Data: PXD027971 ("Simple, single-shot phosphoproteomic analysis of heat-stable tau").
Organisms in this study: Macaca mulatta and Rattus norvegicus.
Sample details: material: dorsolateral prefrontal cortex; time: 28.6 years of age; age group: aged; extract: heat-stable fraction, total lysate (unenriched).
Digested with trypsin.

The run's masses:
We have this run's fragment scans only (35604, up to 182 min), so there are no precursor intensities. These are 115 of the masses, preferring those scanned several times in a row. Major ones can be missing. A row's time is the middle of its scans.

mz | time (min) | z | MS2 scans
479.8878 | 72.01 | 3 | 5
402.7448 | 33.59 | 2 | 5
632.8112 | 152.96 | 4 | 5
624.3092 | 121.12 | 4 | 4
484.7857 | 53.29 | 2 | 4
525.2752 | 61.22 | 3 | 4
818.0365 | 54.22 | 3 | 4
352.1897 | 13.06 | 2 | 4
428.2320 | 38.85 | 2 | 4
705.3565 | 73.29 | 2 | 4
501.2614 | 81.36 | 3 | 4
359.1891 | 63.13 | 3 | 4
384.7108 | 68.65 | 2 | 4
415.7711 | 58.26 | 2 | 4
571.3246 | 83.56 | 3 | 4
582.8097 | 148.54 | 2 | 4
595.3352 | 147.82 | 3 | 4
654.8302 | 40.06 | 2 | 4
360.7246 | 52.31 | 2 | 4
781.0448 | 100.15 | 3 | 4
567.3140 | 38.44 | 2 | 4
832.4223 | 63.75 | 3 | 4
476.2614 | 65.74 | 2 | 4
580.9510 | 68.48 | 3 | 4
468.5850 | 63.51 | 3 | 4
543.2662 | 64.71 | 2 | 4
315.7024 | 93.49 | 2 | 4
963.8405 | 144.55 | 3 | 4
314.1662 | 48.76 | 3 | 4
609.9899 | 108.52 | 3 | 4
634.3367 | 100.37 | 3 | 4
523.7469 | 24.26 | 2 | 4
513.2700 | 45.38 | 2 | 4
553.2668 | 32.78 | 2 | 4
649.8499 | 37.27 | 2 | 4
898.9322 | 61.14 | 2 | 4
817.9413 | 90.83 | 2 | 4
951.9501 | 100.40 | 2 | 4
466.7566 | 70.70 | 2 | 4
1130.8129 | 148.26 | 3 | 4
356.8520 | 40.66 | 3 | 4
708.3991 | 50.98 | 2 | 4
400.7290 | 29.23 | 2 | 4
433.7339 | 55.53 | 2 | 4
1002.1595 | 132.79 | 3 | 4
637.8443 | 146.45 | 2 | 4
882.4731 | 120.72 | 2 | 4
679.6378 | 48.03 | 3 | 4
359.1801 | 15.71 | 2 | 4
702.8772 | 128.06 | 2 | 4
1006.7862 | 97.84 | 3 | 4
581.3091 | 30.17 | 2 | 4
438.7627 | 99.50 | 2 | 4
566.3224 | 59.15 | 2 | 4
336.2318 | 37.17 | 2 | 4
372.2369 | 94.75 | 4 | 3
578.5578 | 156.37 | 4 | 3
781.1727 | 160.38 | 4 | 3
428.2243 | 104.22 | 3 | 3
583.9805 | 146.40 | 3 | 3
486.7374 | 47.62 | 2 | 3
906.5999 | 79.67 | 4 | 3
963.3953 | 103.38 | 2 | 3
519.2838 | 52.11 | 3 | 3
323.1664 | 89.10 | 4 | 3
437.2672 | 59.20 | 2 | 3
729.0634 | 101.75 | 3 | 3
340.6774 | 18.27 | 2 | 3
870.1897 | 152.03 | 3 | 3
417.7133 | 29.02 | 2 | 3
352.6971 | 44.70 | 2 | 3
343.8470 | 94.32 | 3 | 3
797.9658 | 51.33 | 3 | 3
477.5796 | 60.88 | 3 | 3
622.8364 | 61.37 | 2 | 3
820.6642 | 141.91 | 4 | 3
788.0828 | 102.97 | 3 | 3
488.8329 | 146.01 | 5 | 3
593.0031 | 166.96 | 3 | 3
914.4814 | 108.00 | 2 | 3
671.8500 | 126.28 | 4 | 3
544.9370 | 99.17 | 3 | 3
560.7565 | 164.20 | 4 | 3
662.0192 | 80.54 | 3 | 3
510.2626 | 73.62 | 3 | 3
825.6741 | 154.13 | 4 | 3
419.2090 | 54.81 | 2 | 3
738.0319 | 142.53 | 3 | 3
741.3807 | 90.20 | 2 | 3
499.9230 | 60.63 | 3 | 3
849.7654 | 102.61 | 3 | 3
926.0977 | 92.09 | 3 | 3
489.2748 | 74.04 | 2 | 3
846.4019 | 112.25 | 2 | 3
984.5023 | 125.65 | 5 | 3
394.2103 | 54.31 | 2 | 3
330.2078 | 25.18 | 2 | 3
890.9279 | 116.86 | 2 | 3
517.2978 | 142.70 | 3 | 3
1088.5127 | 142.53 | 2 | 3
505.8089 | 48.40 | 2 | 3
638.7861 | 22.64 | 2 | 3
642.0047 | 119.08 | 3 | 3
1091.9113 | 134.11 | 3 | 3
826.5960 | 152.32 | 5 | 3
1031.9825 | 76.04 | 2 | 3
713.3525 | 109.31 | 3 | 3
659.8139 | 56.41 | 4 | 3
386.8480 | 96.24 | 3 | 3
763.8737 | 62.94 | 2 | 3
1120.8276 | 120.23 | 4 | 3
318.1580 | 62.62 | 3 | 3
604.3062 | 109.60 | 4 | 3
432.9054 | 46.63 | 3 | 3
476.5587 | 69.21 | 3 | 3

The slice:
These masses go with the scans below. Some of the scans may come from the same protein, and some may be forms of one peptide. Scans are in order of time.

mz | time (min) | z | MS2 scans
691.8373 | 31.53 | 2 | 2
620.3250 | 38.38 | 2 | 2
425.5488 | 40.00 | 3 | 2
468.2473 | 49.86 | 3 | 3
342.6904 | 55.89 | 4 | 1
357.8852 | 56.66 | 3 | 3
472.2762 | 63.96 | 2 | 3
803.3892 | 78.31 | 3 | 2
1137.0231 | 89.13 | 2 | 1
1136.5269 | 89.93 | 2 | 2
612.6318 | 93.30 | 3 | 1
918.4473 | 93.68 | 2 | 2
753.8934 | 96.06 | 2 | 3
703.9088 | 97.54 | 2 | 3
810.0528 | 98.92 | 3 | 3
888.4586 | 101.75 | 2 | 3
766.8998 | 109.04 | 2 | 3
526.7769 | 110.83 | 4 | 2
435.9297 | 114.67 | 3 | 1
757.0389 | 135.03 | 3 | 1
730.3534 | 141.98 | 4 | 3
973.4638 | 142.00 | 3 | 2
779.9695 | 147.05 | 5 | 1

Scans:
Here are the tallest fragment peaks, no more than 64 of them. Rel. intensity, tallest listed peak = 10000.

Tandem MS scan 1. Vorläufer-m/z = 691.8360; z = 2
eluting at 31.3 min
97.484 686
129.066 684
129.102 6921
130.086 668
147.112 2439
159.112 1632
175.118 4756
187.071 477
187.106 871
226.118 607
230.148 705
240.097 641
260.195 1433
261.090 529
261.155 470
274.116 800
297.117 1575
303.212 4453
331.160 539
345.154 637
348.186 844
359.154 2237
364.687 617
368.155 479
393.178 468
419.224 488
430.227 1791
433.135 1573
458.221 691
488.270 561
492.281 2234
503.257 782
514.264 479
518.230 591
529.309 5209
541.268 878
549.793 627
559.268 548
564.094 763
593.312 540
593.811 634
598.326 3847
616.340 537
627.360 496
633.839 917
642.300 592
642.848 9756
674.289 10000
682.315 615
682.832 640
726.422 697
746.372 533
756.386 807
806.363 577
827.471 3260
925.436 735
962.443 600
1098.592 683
Marked peaks: 175.118 y1+ +R; 303.212 y2+ +K; 529.309 y4+ +PE; 925.436 y7+ +TKS(+79.97); 541.268 y9++ +GV; 642.300 y11++ +SD; 187.106 b2+ +VS; 359.154 b4+ +DG; 458.221 b5+ +V; 559.268 b6+ +T; 598.326 y5-H3PO4+; 726.422 y6-H3PO4+; 827.471 y7-H3PO4+; 492.281 y9-H3PO4++; 1098.592 y10-H3PO4+; 549.793 y10-H3PO4++; 593.312 y11-H3PO4++; 756.386 b8-H3PO4+; 159.112 a2+; 331.160 a4+; 430.227 a5+; 642.848 parent-H3PO4++; 682.832 parent-H2O++; 230.148 int TK; 593.811 y11-H3PO4++ M+1
First choice: VSDGVTKS(+79.97)PEKR, confident, 99%
Source protein: Microtubule-associated protein (MAP2, F6Y384)

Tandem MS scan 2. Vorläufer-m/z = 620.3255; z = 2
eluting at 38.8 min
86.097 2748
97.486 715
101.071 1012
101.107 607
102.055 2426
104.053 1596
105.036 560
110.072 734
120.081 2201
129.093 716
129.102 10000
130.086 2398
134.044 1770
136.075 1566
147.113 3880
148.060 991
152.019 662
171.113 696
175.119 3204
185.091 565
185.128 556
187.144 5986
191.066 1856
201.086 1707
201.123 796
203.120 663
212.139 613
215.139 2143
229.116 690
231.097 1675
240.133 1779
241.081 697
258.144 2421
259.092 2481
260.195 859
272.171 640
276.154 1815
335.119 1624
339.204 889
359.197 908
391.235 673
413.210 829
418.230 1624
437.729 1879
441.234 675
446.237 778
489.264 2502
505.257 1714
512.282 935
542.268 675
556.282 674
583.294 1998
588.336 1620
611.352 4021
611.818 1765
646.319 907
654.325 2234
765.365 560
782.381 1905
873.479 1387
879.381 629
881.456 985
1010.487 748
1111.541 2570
Marked peaks: 175.119 y1+ +R; 446.237 y4+ +SPS; 583.294 y5+ +H; 654.325 y6+ +A; 782.381 y7+ +Q; 1010.487 y9+ +EV; 1111.541 y10+ +T; 556.282 y10++; 359.197 b3+ +KTE; 881.456 b8+; 441.234 b8++; 765.365 y7-NH3+; 212.139 b2-H2O+; 101.107 a1+; 611.818 parent-NH3++; 101.071 Q immonium; 102.055 E immonium; 110.072 H immonium
First choice: KTEVQAHSPSR, confident, 99%
Source protein: Microtubule-associated protein (MAP2, F6Y384)

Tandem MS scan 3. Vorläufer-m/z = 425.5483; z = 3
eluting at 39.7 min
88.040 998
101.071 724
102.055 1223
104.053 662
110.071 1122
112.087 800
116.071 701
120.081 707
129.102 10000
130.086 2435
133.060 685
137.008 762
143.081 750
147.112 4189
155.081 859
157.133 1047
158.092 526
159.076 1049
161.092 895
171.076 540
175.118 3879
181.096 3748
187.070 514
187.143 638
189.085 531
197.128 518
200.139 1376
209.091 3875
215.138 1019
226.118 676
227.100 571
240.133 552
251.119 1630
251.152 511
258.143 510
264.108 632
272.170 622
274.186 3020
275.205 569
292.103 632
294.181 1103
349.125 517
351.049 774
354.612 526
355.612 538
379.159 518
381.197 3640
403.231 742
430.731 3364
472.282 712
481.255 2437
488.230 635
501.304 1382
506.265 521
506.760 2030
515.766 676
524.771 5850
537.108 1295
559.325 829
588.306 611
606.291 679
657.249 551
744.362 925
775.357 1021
Marked peaks: 175.118 y1+ +R; 274.186 y2+ +V; 403.231 y3+ +E; 381.197 y6++ +SRD; 430.731 y7++ +V; 481.255 y8++ +T; 524.771 y9++ +S; 227.100 b2+ +EP; 158.092 y1-NH3+; 251.119 y4-NH3++; 744.362 y6-NH3+; 515.766 y9-H2O++; 209.091 b2-H2O+; 102.055 a1+; 88.040 D immonium; 112.087 R-NH3 immonium
First choice: EPSTVSRDEVR, confident, 99%
Source protein: Microtubule-associated protein (MAP2, F6Y384)

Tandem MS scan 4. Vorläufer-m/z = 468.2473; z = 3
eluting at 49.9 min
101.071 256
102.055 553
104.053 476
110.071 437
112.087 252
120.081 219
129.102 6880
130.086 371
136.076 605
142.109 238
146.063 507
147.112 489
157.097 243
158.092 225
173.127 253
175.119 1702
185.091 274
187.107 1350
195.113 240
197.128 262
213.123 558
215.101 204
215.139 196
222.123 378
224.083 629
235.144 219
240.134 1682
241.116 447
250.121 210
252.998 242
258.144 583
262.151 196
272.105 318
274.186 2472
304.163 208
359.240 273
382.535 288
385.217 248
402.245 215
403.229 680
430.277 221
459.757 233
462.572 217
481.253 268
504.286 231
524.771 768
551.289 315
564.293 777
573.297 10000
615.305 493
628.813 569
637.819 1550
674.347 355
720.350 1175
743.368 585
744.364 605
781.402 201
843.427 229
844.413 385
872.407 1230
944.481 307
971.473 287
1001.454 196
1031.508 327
Relative to scan 3, this peptide measures about 128.10 Da heavier. Shared peaks include that scan's y1+, y2+, y3+, y8++ and y9++.
Marked peaks: 175.119 y1+ +R; 274.186 y2+ +V; 403.229 y3+ +E; 481.253 y8++; 524.771 y9++ +S; 573.297 y10++ +P; 382.535 y10+++; 637.819 y11++ +E; 258.144 b2+ +KE; 158.092 y1-NH3+; 385.217 y3-H2O+; 744.364 y6-NH3+; 843.427 y7-NH3+; 944.481 y8-NH3+; 1031.508 y9-NH3+; 564.293 y10-H2O++; 628.813 y11-H2O++; 240.134 b2-H2O+; 241.116 b2-NH3+; 462.572 parent-NH3+++; 157.097 int PS-CO; 185.091 int PS; 187.107 int VS; 102.055 E immonium; 112.087 R-NH3 immonium
First choice: KEPSTVSRDEVR, confident, 99%
Source protein: Microtubule-associated protein (MAP2, F6Y384)

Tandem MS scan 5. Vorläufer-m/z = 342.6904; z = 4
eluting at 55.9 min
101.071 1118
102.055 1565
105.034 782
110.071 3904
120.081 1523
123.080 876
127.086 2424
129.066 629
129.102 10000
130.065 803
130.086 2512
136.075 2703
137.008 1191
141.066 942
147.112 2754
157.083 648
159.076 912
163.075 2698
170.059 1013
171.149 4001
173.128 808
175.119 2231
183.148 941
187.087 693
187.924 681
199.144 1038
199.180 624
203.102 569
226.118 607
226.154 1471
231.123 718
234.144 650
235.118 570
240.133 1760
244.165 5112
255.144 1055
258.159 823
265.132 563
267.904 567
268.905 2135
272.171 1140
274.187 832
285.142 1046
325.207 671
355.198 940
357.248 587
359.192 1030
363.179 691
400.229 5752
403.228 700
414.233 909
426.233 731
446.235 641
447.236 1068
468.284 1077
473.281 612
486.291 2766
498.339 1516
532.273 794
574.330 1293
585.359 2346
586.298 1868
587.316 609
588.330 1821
Marked peaks: 147.112 y1+ +K; 574.330 y5+; 359.192 b3+ +KTE; 129.102 y1-H2O+; 130.086 y1-NH3+; 447.236 y8-NH3++; 101.071 Q immonium; 102.055 E immonium; 110.071 H immonium
First choice: KTEVQAHSPSRK, tentative, 60%
Source protein: Microtubule-associated protein (MAP2, F6Y384), if the peptide is right

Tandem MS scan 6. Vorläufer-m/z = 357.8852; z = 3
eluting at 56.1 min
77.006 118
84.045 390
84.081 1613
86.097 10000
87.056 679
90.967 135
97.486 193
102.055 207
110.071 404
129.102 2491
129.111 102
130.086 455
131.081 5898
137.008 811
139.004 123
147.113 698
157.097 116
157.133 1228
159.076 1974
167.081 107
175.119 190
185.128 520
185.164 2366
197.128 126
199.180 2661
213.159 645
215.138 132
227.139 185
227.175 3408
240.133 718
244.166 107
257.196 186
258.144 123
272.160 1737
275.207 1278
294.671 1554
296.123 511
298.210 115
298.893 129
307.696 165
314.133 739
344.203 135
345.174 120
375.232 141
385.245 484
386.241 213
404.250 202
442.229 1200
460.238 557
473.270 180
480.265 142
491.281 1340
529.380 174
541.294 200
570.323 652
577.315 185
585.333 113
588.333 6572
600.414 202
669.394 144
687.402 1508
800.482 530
Marked peaks: 147.113 y1+ +K; 275.207 y2+ +K; 404.250 y3+ +E; 491.281 y4+ +S; 588.333 y5+ +P; 294.671 y5++; 687.402 y6+ +V; 344.203 y6++; 800.482 y7+ +L; 159.076 b2+ +SA; 272.160 b3+ +I; 385.245 b4+ +L; 129.102 y1-H2O+; 130.086 y1-NH3+; 257.196 y2-H2O+; 386.241 y3-H2O+; 473.270 y4-H2O+; 570.323 y5-H2O+; 669.394 y6-H2O+; 131.081 a2+; 244.166 a3+; 157.133 int AI-CO; 185.128 int AI; 185.164 int LV-CO; 197.128 int VP; 199.180 int IL-CO; 213.159 int LV; 227.175 int IL; 240.133 int EK-H2O; 258.144 int EK; 296.123 int PSE-H2O; 298.210 int AIL; 314.133 int PSE; 345.174 int SEK; 442.229 int PSEK; 84.045 E-H2O immonium; 84.081 K-NH3 immonium; 86.097 L/I immonium; 102.055 E immonium
First choice: SAILVPSEKK, confident, 99%
Source protein: Microtubule-associated protein (MAP2, F6Y384)

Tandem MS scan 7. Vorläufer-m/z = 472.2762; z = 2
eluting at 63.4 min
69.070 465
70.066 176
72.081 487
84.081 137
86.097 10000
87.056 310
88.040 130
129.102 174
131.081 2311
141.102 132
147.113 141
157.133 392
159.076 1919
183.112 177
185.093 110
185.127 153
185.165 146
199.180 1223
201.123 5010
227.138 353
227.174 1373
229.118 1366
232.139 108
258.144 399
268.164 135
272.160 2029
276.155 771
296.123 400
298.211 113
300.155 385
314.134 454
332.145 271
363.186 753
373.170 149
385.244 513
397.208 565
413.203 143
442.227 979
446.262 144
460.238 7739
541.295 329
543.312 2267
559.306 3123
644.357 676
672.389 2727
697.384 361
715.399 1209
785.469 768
Against scan 6, the neutral mass is about 128.10 Da lighter. Recurring here: that scan's b2+, b3+, b4+ and y1+. Shifted by that mass: scan 6's y3+ to 276.155 (y2+ here), y4+ to 363.186 (y3+ here), y5+ to 460.238 (y4+ here), y6+ to 559.306 (y5+ here), y7+ to 672.389 (y6+ here).
Marked peaks: 147.113 y1+ +K; 276.155 y2+ +E; 363.186 y3+ +S; 460.238 y4+ +P; 559.306 y5+ +V; 672.389 y6+ +L; 785.469 y7+ +I; 159.076 b2+ +SA; 272.160 b3+ +I; 385.244 b4+ +L; 129.102 y1-H2O+; 258.144 y2-H2O+; 442.227 y4-H2O+; 541.295 y5-H2O+; 131.081 a2+; 157.133 int AI-CO; 185.093 int PS; 185.127 int AI; 199.180 int IL-CO; 227.174 int IL; 296.123 int PSE-H2O; 298.211 int AIL; 314.134 int PSE; 413.203 int VPSE; 70.066 P immonium; 72.081 V immonium; 84.081 K-NH3 immonium; 86.097 L/I immonium
First choice: SAILVPSEK, confident, 99%
Source protein: Microtubule-associated protein (MAP2, F6Y384)

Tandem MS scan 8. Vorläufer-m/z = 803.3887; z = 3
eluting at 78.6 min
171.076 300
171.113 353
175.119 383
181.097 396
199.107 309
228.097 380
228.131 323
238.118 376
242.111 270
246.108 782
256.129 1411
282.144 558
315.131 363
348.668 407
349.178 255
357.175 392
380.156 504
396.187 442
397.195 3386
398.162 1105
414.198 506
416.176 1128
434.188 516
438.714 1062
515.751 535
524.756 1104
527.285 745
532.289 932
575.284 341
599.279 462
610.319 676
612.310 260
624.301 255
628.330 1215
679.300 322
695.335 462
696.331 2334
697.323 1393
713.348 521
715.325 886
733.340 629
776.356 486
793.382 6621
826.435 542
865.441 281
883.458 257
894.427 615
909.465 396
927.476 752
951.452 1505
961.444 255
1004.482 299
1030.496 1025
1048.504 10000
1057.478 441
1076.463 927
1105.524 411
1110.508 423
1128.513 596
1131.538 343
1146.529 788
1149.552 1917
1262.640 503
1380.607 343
Marked peaks: 175.119 y1+ +R; 349.178 y3+ +SS; 599.279 y5+ +SY; 696.331 y6+ +P; 348.668 y6++; 793.382 y7+ +P; 397.195 y7++; 894.427 y8+ +T; 951.452 y9+ +G; 1048.504 y10+ +P; 524.756 y10++; 1149.552 y11+ +T; 575.284 y11++; 1262.640 y12+ +I; 246.108 b3+ +SGT; 434.188 b5+ +ST; 733.340 b8+ +PTT; 1146.529 b13+; 679.300 y6-NH3+; 776.356 y7-NH3+; 438.714 y8-H2O++; 1030.496 y10-H2O+; 515.751 y10-H2O++; 1131.538 y11-H2O+; 228.097 b3-H2O+; 315.131 b4-H2O+; 416.176 b5-H2O+; 715.325 b8-H2O+; 1057.478 b12-H2O+; 1128.513 b13-H2O+; 171.113 int TP-CO; 181.097 int TP-H2O; 199.107 int TP; 238.118 int TPG-H2O; 242.111 int PGS; 256.129 int TPG; 282.144 int PPS; 357.175 int TTPG; 414.198 int PGSTA; 527.285 int PGSTAI
First choice: SGTSTPTTPGSTAITPGTPPSYSSR, confident, 99%
Source protein: Microtubule-associated protein (MAP2, F6Y384)

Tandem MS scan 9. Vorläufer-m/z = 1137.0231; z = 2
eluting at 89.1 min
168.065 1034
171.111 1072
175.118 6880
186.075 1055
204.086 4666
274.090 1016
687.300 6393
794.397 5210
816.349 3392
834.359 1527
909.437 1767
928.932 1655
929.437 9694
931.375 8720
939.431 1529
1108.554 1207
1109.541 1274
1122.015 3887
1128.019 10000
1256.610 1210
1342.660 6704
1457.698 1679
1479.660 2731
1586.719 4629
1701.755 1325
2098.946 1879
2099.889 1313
Marked peaks: 175.118 y1+ +R; 794.397 y8+; 1108.554 y11+ +SLN; 1342.660 y13+ +SF; 1457.698 y14+ +N(+0.98); 1586.719 y15+ +E; 1701.755 y16+ +D; 929.437 y17++ +R; 687.300 b7+; 816.349 b8+ +E; 931.375 b9+ +N(+0.98); 1479.660 b14+; 2098.946 b21+; 2099.889 y20-NH3+; 1128.019 parent-H2O++
First choice: GVSGDRDEN(+0.98)SFSLNSSLSSSAR, leaning, 65%; else GVSGDRDENSFSLN(+0.98)SSLSSSAR, doubtful, 20%
Source protein: Microtubule-associated protein (MAP2, F6Y384)

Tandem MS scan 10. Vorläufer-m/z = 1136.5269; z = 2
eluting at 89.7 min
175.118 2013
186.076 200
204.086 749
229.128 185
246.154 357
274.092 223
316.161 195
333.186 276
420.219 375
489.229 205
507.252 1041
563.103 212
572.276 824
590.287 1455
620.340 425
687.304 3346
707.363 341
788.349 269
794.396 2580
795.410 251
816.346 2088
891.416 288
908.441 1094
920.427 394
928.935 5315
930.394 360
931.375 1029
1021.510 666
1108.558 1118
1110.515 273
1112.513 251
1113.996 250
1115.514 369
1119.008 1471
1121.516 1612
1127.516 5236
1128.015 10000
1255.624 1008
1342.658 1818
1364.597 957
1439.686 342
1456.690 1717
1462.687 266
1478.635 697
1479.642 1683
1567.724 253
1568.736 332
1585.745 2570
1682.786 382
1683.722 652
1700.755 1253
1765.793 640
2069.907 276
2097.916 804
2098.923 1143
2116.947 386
Marked peaks: 175.118 y1+ +R; 246.154 y2+ +A; 333.186 y3+ +S; 420.219 y4+ +S; 507.252 y5+ +S; 620.340 y6+ +L; 707.363 y7+ +S; 794.396 y8+ +S; 908.441 y9+ +N; 1021.510 y10+ +L; 1108.558 y11+ +S; 1255.624 y12+ +F; 1342.658 y13+ +S; 1456.690 y14+ +N; 1585.745 y15+ +E; 1700.755 y16+ +D; 928.935 y17++ +R; 572.276 b6+; 687.304 b7+ +D; 816.346 b8+ +E; 930.394 b9+ +N; 1364.597 b13+; 1478.635 b14+ +N; 1765.793 b17+ +SSL; 2097.916 b21+; 229.128 y2-NH3+; 316.161 y3-NH3+; 891.416 y9-NH3+; 1439.686 y14-NH3+; 1567.724 y15-H2O+; 1568.736 y15-NH3+; 1683.722 y16-NH3+; 920.427 y17-NH3++; 2098.923 y20-NH3+; 788.349 a8+; 1127.516 parent-H2O++; 1128.015 parent-NH3++
First choice: GVSGDRDENSFSLNSSLSSSAR, confident, 99%
Source protein: Microtubule-associated protein (MAP2, F6Y384)

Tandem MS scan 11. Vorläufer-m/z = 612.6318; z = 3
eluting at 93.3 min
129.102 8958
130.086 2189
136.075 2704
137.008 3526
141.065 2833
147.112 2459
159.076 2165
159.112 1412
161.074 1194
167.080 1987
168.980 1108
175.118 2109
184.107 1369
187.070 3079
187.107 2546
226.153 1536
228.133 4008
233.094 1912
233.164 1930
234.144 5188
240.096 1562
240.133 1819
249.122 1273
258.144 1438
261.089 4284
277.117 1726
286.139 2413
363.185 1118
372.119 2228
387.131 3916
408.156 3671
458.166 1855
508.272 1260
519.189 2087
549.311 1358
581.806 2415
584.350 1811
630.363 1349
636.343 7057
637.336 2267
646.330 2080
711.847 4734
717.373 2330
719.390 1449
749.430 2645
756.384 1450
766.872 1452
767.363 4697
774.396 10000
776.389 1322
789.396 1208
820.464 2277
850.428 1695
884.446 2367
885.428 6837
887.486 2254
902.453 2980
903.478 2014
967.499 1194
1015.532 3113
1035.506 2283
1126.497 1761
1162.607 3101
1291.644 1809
Marked peaks: 147.112 y1+ +K; 234.144 y2+ +S; 363.185 y3+ +E; 717.373 y6+ +PKE; 774.396 y7+ +G; 902.453 y8+ +Q; 1015.532 y9+ +I; 508.272 y9++; 1162.607 y10+ +F; 581.806 y10++; 1291.644 y11+ +E; 646.330 y11++; 711.847 y12++ +M; 187.070 b2+ +AD; 286.139 b3+ +V; 129.102 y1-H2O+; 130.086 y1-NH3+; 756.384 y7-H2O+; 884.446 y8-H2O+; 885.428 y8-NH3+; 766.872 y13-H2O++; 767.363 y13-NH3++; 159.076 a2+; 258.144 a3+; 226.153 int PK; 228.133 int VQ; 233.094 int ME-CO; 249.122 int EF-CO; 261.089 int ME; 277.117 int EF; 408.156 int MEF
First choice: ADVQMEFIQGPKEESK, confident, 99%
Source protein: Microtubule-associated protein (MAP2, F6Y384)

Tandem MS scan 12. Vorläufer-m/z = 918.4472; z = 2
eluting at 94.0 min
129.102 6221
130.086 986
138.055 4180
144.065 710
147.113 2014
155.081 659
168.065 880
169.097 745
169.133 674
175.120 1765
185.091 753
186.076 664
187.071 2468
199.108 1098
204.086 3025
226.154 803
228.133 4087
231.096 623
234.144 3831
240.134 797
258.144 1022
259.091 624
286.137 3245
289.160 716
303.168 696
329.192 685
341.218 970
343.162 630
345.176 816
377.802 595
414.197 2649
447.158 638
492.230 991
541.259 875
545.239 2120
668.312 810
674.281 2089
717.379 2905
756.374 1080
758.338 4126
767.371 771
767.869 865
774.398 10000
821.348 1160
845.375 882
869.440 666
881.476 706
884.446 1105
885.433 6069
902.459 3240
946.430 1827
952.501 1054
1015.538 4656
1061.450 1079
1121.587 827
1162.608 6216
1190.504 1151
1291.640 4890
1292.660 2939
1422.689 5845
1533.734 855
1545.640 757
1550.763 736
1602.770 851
Same neutral mass as scan 11, in a different charge state. Recurring here: that scan's y1+, y2+, y6+, y7+, y8+, y9+, y10+ and y11+.
Marked peaks: 147.113 y1+ +K; 234.144 y2+ +S; 492.230 y4+ +EE; 717.379 y6+ +PK; 774.398 y7+ +G; 902.459 y8+ +Q; 1015.538 y9+ +I; 1162.608 y10+ +F; 1291.640 y11+ +E; 1422.689 y12+ +M; 1550.763 y13+ +Q; 187.071 b2+ +AD; 286.137 b3+ +V; 414.197 b4+ +Q; 545.239 b5+ +M; 674.281 b6+ +E; 821.348 b7+ +F; 129.102 y1-H2O+; 130.086 y1-NH3+; 345.176 y3-H2O+; 884.446 y8-H2O+; 885.433 y8-NH3+; 1533.734 y13-NH3+; 767.371 y13-NH3++; 258.144 a3+; 155.081 int GP; 226.154 int PK; 228.133 int VQ; 231.096 int EE-CO; 259.091 int EE; 343.162 int DVQ; 767.869 y13-NH3++ M+1
First choice: ADVQMEFIQGPKEESK, confident, 99%
Source protein: Microtubule-associated protein (MAP2, F6Y384)

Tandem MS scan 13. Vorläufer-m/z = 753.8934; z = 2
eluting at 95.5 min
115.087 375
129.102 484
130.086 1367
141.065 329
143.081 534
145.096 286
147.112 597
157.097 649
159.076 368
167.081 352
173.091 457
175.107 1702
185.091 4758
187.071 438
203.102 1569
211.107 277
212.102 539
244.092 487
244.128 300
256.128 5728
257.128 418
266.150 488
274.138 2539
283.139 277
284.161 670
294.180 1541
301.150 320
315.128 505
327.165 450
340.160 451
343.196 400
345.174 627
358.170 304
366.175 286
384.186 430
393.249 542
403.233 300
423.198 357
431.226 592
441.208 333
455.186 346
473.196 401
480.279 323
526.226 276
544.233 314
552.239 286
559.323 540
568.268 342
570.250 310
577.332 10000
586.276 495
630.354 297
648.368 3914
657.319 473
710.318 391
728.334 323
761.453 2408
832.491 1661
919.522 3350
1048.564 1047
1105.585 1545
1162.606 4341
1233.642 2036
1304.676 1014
Marked peaks: 147.112 y1+ +K; 294.180 y2+ +F; 393.249 y3+ +V; 480.279 y4+ +S; 577.332 y5+ +P; 648.368 y6+ +A; 761.453 y7+ +L; 832.491 y8+ +A; 919.522 y9+ +S; 1048.564 y10+ +E; 1105.585 y11+ +G; 1162.606 y12+ +G; 1233.642 y13+ +A; 1304.676 y14+ +A; 203.102 b2+ +TT; 274.138 b3+ +A; 345.174 b4+ +A; 129.102 y1-H2O+; 130.086 y1-NH3+; 559.323 y5-H2O+; 630.354 y6-H2O+; 185.091 b2-H2O+; 256.128 b3-H2O+; 327.165 b4-H2O+; 384.186 b5-H2O+; 441.208 b6-H2O+; 570.250 b7-H2O+; 175.107 a2+; 115.087 int AA-CO; 141.065 int SA-H2O; 143.081 int AA; 145.096 int TA-CO; 159.076 int SA; 173.091 int TA; 187.071 int GE; 244.092 int GGE; 244.128 int TAA; 266.150 int PSV-H2O; 284.161 int PSV; 301.150 int TAAG; 315.128 int AGGE; 343.196 int SALA; 431.226 int PSVF
First choice: TTAAGGESALAPSVFK, confident, 99%
Source protein: Microtubule-associated protein (MAP2, F6Y384)

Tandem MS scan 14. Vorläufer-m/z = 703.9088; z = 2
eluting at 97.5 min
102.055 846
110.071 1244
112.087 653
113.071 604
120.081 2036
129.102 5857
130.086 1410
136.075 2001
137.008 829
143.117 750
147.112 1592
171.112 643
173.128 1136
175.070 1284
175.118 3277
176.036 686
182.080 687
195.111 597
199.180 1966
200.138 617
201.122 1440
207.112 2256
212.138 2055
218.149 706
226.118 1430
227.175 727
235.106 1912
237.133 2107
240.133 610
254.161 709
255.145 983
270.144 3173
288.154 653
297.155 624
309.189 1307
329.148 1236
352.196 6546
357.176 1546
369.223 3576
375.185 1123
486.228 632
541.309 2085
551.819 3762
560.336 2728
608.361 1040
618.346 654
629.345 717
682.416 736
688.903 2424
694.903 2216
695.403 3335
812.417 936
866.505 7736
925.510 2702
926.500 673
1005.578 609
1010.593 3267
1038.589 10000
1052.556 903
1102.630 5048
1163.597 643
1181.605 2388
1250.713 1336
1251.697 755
Marked peaks: 175.118 y1+ +R; 369.223 y3+ +PP; 682.416 y6+ +SIL; 866.505 y8+ +PS; 560.336 y10++ +PR; 175.070 b2+ +SS; 288.154 b3+ +L; 541.309 b5+ +PR; 812.417 b8+ +PSS; 925.510 b9+ +I; 1038.589 b10+ +L; 254.161 y2-H2O+; 255.145 y2-NH3+; 352.196 y3-NH3+; 1005.578 y9-NH3+; 1102.630 y10-NH3+; 551.819 y10-NH3++; 608.361 y11-NH3++; 270.144 b3-H2O+; 1010.593 a10+; 694.903 parent-H2O++; 173.128 int SL-CO; 195.111 int PP; 199.180 int IL-CO; 201.122 int SL; 227.175 int IL; 112.087 R-NH3 immonium; 695.403 parent-H2O++ M+1
First choice: SSLPRPSSILPPR, confident, 99%
Source protein: Microtubule-associated protein (MAP2, F6Y384)

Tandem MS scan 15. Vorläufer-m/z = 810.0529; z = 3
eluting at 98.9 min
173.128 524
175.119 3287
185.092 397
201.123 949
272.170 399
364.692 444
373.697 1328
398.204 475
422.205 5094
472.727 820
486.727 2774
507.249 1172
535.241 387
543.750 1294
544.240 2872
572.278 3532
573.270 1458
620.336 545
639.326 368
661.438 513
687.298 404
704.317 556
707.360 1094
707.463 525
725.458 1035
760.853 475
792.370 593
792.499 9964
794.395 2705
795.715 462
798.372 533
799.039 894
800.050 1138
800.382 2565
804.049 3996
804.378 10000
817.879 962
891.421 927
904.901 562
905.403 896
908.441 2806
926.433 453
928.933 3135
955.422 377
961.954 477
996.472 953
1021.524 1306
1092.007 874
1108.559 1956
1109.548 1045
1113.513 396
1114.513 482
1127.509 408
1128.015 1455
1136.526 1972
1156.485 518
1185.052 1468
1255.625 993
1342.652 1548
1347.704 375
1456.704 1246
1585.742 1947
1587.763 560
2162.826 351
Compared with scan 10, the neutral mass is about 156.10 Da heavier. The peaks in common include that scan's y9+, y10+, y11+, y12+, y13+, y14+, y15+ and y17++.
Marked peaks: 175.119 y1+ +R; 507.249 y5+; 620.336 y6+ +L; 707.360 y7+ +S; 794.395 y8+ +S; 908.441 y9+ +N; 1021.524 y10+ +L; 1108.559 y11+ +S; 1255.625 y12+ +F; 1342.652 y13+ +S; 1456.704 y14+ +N; 1585.742 y15+ +E; 928.933 y17++ +RD; 1136.526 y22++; 572.278 b6+; 364.692 b7++ +R; 422.205 b8++ +D; 486.727 b9++ +E; 543.750 b10++ +N; 704.317 b13++ +SFS; 760.853 b14++ +L; 817.879 b15++ +N; 904.901 b17++ +SS; 1092.007 b21++; 1127.509 b22++ +A; 891.421 y9-NH3+; 1128.015 y22-NH3++; 955.422 b9-NH3+; 535.241 b10-NH3++; 1156.485 b11-NH3+; 804.049 parent-H2O+++; 804.378 parent-NH3+++; 173.128 int SL-CO; 201.123 int SL; 905.403 b17++ M+1
First choice: RGVSGDRDENSFSLNSSLSSSAR, confident, 99%
Source protein: Microtubule-associated protein (MAP2, F6Y384)

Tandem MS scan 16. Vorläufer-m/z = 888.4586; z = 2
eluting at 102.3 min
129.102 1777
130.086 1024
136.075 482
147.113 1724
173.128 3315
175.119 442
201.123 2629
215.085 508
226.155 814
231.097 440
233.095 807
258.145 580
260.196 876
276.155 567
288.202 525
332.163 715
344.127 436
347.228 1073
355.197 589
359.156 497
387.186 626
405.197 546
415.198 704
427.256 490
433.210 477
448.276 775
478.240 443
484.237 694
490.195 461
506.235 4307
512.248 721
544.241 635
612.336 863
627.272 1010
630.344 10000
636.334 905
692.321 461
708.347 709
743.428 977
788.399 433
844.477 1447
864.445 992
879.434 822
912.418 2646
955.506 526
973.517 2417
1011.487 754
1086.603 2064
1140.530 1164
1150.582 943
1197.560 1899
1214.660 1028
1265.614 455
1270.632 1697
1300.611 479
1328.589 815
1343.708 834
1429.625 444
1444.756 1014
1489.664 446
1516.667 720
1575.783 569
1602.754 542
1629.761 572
Marked peaks: 147.113 y1+ +K; 276.155 y2+ +E; 405.197 y3+ +E; 630.344 y5+ +PK; 743.428 y6+ +I; 844.477 y7+ +T; 973.517 y8+ +E; 1086.603 y9+ +L; 1214.660 y10+ +Q; 1343.708 y11+ +E; 1444.756 y12+ +T; 1575.783 y13+ +M; 788.399 y13++; 201.123 b2+ +SI; 332.163 b3+ +M; 433.210 b4+ +T; 129.102 y1-H2O+; 130.086 y1-NH3+; 258.145 y2-H2O+; 387.186 y3-H2O+; 612.336 y5-H2O+; 955.506 y8-H2O+; 415.198 b4-H2O+; 544.241 b5-H2O+; 173.128 a2+; 215.085 int MT-H2O; 226.155 int PK; 231.097 int TE; 233.095 int MT; 355.197 int PKE; 359.156 int TEQ; 484.237 int PKEE; 490.195 int MTEQ
First choice: SIMTEQLETIPKEEK, confident, 99%
Source protein: Microtubule-associated protein (MAP2, F6Y384)

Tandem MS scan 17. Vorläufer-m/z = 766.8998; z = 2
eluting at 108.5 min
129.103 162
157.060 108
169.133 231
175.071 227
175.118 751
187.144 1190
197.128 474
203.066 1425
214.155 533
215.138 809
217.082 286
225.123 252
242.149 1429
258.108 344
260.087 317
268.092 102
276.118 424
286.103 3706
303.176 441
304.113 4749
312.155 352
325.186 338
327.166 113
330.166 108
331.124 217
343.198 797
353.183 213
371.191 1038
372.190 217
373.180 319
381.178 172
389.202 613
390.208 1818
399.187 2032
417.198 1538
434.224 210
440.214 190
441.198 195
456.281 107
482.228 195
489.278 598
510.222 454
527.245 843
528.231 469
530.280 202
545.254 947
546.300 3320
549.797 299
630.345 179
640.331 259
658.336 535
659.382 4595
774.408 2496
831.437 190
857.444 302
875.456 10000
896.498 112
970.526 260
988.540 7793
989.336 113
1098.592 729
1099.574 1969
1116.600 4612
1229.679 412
Marked peaks: 175.118 y1+ +R; 303.176 y3+ +GA; 390.208 y4+ +S; 489.278 y5+ +V; 546.300 y6+ +G; 659.382 y7+ +L; 774.408 y8+ +D; 875.456 y9+ +T; 988.540 y10+ +I; 1116.600 y11+ +Q; 1229.679 y12+ +L; 203.066 b2+ +SD; 304.113 b3+ +T; 417.198 b4+ +L; 545.254 b5+ +Q; 658.336 b6+ +I; 373.180 y4-NH3+; 857.444 y9-H2O+; 970.526 y10-H2O+; 1098.592 y11-H2O+; 1099.574 y11-NH3+; 549.797 y11-H2O++; 286.103 b3-H2O+; 399.187 b4-H2O+; 527.245 b5-H2O+; 528.231 b5-NH3+; 640.331 b6-H2O+; 175.071 a2+; 276.118 a3+; 389.202 a4+; 630.345 a6+; 187.144 int TL-CO; 197.128 int TL-H2O; 214.155 int LQ-CO; 215.138 int TL; 217.082 int DT; 242.149 int LQ; 312.155 int DTL-H2O; 325.186 int TLQ-H2O; 330.166 int DTL; 343.198 int TLQ; 456.281 int TLQI
First choice: SDTLQITDLGVSGAR, confident, 99%
Source protein: Microtubule-associated protein (MAP2, F6Y384)

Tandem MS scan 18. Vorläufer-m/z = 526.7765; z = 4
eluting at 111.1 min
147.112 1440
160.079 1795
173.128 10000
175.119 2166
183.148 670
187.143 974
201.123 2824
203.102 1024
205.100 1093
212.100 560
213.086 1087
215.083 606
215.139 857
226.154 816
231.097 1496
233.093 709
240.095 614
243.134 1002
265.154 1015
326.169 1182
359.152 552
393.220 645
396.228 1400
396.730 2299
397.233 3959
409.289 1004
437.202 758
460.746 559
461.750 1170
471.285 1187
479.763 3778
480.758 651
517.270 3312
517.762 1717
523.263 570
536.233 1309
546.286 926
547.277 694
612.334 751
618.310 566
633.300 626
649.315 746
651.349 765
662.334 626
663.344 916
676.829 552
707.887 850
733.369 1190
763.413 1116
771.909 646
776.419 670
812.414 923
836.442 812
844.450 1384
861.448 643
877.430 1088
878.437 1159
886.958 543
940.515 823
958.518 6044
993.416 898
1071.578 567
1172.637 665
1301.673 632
Compared with scan 16, the neutral mass is about 328.17 Da heavier. Recurring here: that scan's b2+ and y1+. Shifted by that mass: that scan's y3+ to 733.369 (y6+ here), y5+ to 958.518 (y8+ here), y7+ to 1172.637 (y10+ here).
Marked peaks: 147.112 y1+ +K; 733.369 y6+; 958.518 y8+ +PK; 479.763 y8++; 1172.637 y10+ +TI; 651.349 y11++ +E; 707.887 y12++ +L; 836.442 y14++ +EQ; 886.958 y15++ +T; 201.123 b2+ +SI; 940.515 y8-H2O+; 763.413 y13-NH3++; 173.128 a2+; 187.143 int TI-CO; 203.102 int TE-CO; 205.100 int MT-CO; 213.086 int TE-H2O; 215.083 int MT-H2O; 215.139 int TI; 226.154 int PK; 231.097 int TE; 233.093 int MT; 243.134 int LE; 359.152 int TEQ; 612.334 int PKEEK
First choice: SIMTEQLETIPKEEKAEK, confident, 99%
Source protein: Microtubule-associated protein (MAP2, F6Y384)

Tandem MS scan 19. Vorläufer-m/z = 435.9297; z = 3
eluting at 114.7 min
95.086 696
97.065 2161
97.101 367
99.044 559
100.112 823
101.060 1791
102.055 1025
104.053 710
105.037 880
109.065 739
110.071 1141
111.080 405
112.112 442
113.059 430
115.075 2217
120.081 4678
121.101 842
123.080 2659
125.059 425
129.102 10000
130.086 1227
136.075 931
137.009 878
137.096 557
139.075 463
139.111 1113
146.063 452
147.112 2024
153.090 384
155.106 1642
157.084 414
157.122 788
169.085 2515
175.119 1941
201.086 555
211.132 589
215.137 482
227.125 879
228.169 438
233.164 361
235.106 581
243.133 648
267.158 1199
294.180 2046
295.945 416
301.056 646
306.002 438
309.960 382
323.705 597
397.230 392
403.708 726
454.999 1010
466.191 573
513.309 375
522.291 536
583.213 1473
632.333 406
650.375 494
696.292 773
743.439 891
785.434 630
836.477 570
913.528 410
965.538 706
Marked peaks: 147.112 y1+ +K; 294.180 y2+ +F; 522.291 y4+ +LD; 650.375 y5+ +K; 836.477 y7+ +SV; 965.538 y8+ +E; 228.169 b2+ +VK; 129.102 y1-H2O+; 130.086 y1-NH3+; 102.055 E immonium; 120.081 F immonium
First choice: VKIESVKLDFK, confident, 99%
Source protein: Microtubule-associated protein (MAP2, F6Y384)

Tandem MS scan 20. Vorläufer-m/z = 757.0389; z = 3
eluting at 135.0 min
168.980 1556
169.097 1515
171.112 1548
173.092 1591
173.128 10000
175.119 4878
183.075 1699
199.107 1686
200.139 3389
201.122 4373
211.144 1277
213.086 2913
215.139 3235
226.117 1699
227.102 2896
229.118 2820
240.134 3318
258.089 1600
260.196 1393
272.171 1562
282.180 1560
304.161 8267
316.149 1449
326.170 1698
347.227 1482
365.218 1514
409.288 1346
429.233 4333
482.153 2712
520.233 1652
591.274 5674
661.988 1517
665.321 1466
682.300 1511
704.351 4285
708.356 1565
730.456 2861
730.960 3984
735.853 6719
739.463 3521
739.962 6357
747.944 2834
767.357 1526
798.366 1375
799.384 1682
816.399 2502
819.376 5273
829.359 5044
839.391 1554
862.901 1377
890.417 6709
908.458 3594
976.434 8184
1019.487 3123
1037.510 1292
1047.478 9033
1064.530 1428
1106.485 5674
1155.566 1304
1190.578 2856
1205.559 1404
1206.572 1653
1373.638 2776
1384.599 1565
Marked peaks: 175.119 y1+ +R; 304.161 y2+ +E; 520.233 y4+ +TD; 591.274 y5+ +A; 704.351 y6+ +L; 819.376 y7+ +D; 890.417 y8+ +A; 1106.485 y10+ +SE; 1205.559 y11+ +V; 1373.638 y13+ +PA; 735.853 y14++ +P; 201.122 b2+ +LS; 429.233 b4+ +VE; 799.384 b7+ +IPC(+57.02); 1064.530 b10+ +PPA; 282.180 b3-H2O+; 173.128 a2+; 316.149 int SVE; 365.218 int PPAV; 1206.572 y11+ M+1
First choice: LSVEIPC(+57.02)PPAVSEADLATDER, confident, 99%
Source protein: Microtubule-associated protein (MAP2, F6Y384)

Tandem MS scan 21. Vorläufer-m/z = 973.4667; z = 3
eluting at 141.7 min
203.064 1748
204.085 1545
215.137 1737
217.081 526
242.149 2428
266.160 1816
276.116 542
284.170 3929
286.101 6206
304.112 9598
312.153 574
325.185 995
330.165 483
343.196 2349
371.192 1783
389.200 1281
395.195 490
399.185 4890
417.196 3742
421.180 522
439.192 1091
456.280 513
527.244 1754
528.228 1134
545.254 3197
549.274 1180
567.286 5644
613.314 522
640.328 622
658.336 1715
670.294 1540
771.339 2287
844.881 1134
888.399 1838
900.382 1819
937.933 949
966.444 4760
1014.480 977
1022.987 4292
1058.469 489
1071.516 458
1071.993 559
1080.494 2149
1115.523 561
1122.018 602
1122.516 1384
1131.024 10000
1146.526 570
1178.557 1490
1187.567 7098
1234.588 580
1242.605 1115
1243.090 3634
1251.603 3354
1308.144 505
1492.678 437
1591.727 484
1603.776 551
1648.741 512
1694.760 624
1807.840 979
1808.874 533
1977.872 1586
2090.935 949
Relative to scan 17, the neutral mass is about 1385.59 Da heavier. Shared peaks include that scan's b2+, b3+, b4+, b5+ and b6+.
Marked peaks: 284.170 y2+ +HK; 567.286 y5+ +PGE; 670.294 y6+ +C; 771.339 y7+ +T; 900.382 y8+ +E; 1146.526 y10+ +FV; 844.881 y15++; 888.399 y16++ +S; 937.933 y17++ +V; 966.444 y18++ +G; 1022.987 y19++ +L; 1080.494 y20++ +D; 1131.024 y21++ +T; 1187.567 y22++ +I; 1251.603 y23++ +Q; 1308.144 y24++ +L; 203.064 b2+ +SD; 304.112 b3+ +T; 417.196 b4+ +L; 545.254 b5+ +Q; 658.336 b6+ +I; 266.160 y2-H2O+; 549.274 y5-H2O+; 1014.480 y19-NH3++; 1071.993 y20-NH3++; 1122.018 y21-H2O++; 1122.516 y21-NH3++; 1178.557 y22-H2O++; 1243.090 y23-NH3++; 286.101 b3-H2O+; 399.185 b4-H2O+; 527.244 b5-H2O+; 528.228 b5-NH3+; 640.328 b6-H2O+; 276.116 a3+; 389.200 a4+; 215.137 int TL; 217.081 int DT; 242.149 int LQ; 312.153 int DTL-H2O; 325.185 int TLQ-H2O; 330.165 int DTL; 343.196 int TLQ; 421.180 int PGEH; 456.280 int TLQI
First choice: SDTLQITDLGVSGAREEFVETCPGEHK, confident, 99%
Source protein: Microtubule-associated protein (MAP2, F6Y384)

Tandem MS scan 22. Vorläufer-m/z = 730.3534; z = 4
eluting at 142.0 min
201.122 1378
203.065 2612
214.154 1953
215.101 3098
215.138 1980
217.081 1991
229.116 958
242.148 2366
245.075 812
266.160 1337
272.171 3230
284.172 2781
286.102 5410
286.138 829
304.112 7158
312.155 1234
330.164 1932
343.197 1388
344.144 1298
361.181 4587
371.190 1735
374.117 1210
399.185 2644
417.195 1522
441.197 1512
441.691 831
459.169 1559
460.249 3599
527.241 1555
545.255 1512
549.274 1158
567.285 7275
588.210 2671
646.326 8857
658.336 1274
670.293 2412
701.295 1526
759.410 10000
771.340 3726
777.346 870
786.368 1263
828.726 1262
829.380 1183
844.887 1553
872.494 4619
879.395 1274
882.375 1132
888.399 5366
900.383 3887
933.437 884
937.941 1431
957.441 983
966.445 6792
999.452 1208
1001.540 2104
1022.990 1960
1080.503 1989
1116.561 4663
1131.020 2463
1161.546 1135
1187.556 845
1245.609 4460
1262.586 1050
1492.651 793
Same neutral mass as scan 21, in a different charge state and at about the same time. Shared peaks include scan 21's y15++, y16++, y17++, y18++, y19++, y20++, y21++ and y22++.
Marked peaks: 284.172 y2+ +HK; 567.285 y5+ +PGE; 670.293 y6+ +C; 771.340 y7+ +T; 900.383 y8+ +E; 999.452 y9+ +V; 844.887 y15++; 888.399 y16++ +S; 937.941 y17++ +V; 966.445 y18++ +G; 1022.990 y19++ +L; 1080.503 y20++ +D; 1131.020 y21++ +T; 1187.556 y22++ +I; 203.065 b2+ +SD; 304.112 b3+ +T; 417.195 b4+ +L; 545.255 b5+ +Q; 658.336 b6+ +I; 266.160 y2-H2O+; 549.274 y5-H2O+; 882.375 y8-H2O+; 441.691 y8-H2O++; 879.395 y16-H2O++; 957.441 y18-H2O++; 286.102 b3-H2O+; 399.185 b4-H2O+; 527.241 b5-H2O+; 201.122 int DL-CO; 214.154 int LQ-CO; 215.138 int TL; 217.081 int DT; 229.116 int DL; 242.148 int LQ; 286.138 int DLG; 312.155 int DTL-H2O; 330.164 int DTL; 343.197 int TLQ
First choice: SDTLQITDLGVSGAREEFVETCPGEHK, confident, 99%
Source protein: Microtubule-associated protein (MAP2, F6Y384)

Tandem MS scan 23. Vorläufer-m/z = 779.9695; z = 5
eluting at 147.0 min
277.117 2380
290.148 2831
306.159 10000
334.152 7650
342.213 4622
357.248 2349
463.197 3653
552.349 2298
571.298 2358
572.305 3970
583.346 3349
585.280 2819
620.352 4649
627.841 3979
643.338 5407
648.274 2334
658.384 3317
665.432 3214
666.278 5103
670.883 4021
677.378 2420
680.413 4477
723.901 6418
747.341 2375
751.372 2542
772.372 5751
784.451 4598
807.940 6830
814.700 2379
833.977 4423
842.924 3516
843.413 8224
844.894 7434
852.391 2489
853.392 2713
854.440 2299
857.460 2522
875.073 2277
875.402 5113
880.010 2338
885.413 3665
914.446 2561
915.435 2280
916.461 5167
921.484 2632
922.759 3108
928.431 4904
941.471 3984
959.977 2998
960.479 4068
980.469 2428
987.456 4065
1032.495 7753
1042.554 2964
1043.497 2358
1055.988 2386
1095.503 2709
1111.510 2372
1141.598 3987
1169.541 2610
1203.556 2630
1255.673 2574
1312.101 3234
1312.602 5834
Marked peaks: 572.305 y5+; 643.338 y6+ +A; 772.372 y7+ +E; 843.413 y8+ +A; 914.446 y9+ +A; 1043.497 y10+ +E; 1312.602 y23++; 875.402 y23+++; 290.148 b3+ +FAA; 854.440 b15++; 980.469 b17++ +HD; 1312.101 b22++; 875.073 b22+++
First choice: FAALEQPEVERRPSPHDEEEFEVEEAAEAQAEPK with an M+2 precursor, fairly confident, 90%
Source protein: Microtubule-associated protein (MAP2, F6Y384)

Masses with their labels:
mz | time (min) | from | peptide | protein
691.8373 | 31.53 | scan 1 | VSDGVTKS(+79.97)PEKR | MAP2
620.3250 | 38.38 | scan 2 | KTEVQAHSPSR | MAP2
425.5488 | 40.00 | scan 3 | EPSTVSRDEVR | MAP2
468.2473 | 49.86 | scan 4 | KEPSTVSRDEVR | MAP2
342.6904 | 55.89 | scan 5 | KTEVQAHSPSRK (uncertain) | MAP2, if the peptide is right
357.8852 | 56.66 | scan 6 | SAILVPSEKK | MAP2
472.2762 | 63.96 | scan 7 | SAILVPSEK | MAP2
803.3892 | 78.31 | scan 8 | SGTSTPTTPGSTAITPGTPPSYSSR | MAP2
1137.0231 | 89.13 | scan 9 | GVSGDRDEN(+0.98)SFSLNSSLSSSAR (site uncertain) | MAP2
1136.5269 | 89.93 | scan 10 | GVSGDRDENSFSLNSSLSSSAR | MAP2
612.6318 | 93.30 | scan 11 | ADVQMEFIQGPKEESK | MAP2
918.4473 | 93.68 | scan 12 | ADVQMEFIQGPKEESK | MAP2
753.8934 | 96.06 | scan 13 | TTAAGGESALAPSVFK | MAP2
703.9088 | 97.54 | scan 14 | SSLPRPSSILPPR | MAP2
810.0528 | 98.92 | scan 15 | RGVSGDRDENSFSLNSSLSSSAR | MAP2
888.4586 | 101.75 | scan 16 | SIMTEQLETIPKEEK | MAP2
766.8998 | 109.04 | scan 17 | SDTLQITDLGVSGAR | MAP2
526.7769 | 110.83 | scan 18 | SIMTEQLETIPKEEKAEK | MAP2
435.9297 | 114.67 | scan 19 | VKIESVKLDFK | MAP2
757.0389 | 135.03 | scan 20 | LSVEIPC(+57.02)PPAVSEADLATDER | MAP2
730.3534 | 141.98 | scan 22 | SDTLQITDLGVSGAREEFVETCPGEHK | MAP2
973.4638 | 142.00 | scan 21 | SDTLQITDLGVSGAREEFVETCPGEHK | MAP2
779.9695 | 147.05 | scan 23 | FAALEQPEVERRPSPHDEEEFEVEEAAEAQAEPK with an M+2 precursor | MAP2

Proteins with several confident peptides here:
- Scans 1, 2, 3, 4, 6, 7, 8, 9, 10, 11, 12, 13, 14, 15, 16, 17, 18, 19, 20, 21, 22 and 23: 19 peptides of Microtubule-associated protein (MAP2, F6Y384). These scans cover residues 1169-1205, 1252-1278, 1311-1344, 1398-1415, 1448-1459, 1473-1483, 1506-1521, 1527-1574, 1588-1612, 1634-1643 and 1723-1733 of its 1827 residues. Scan 5 may belong here too.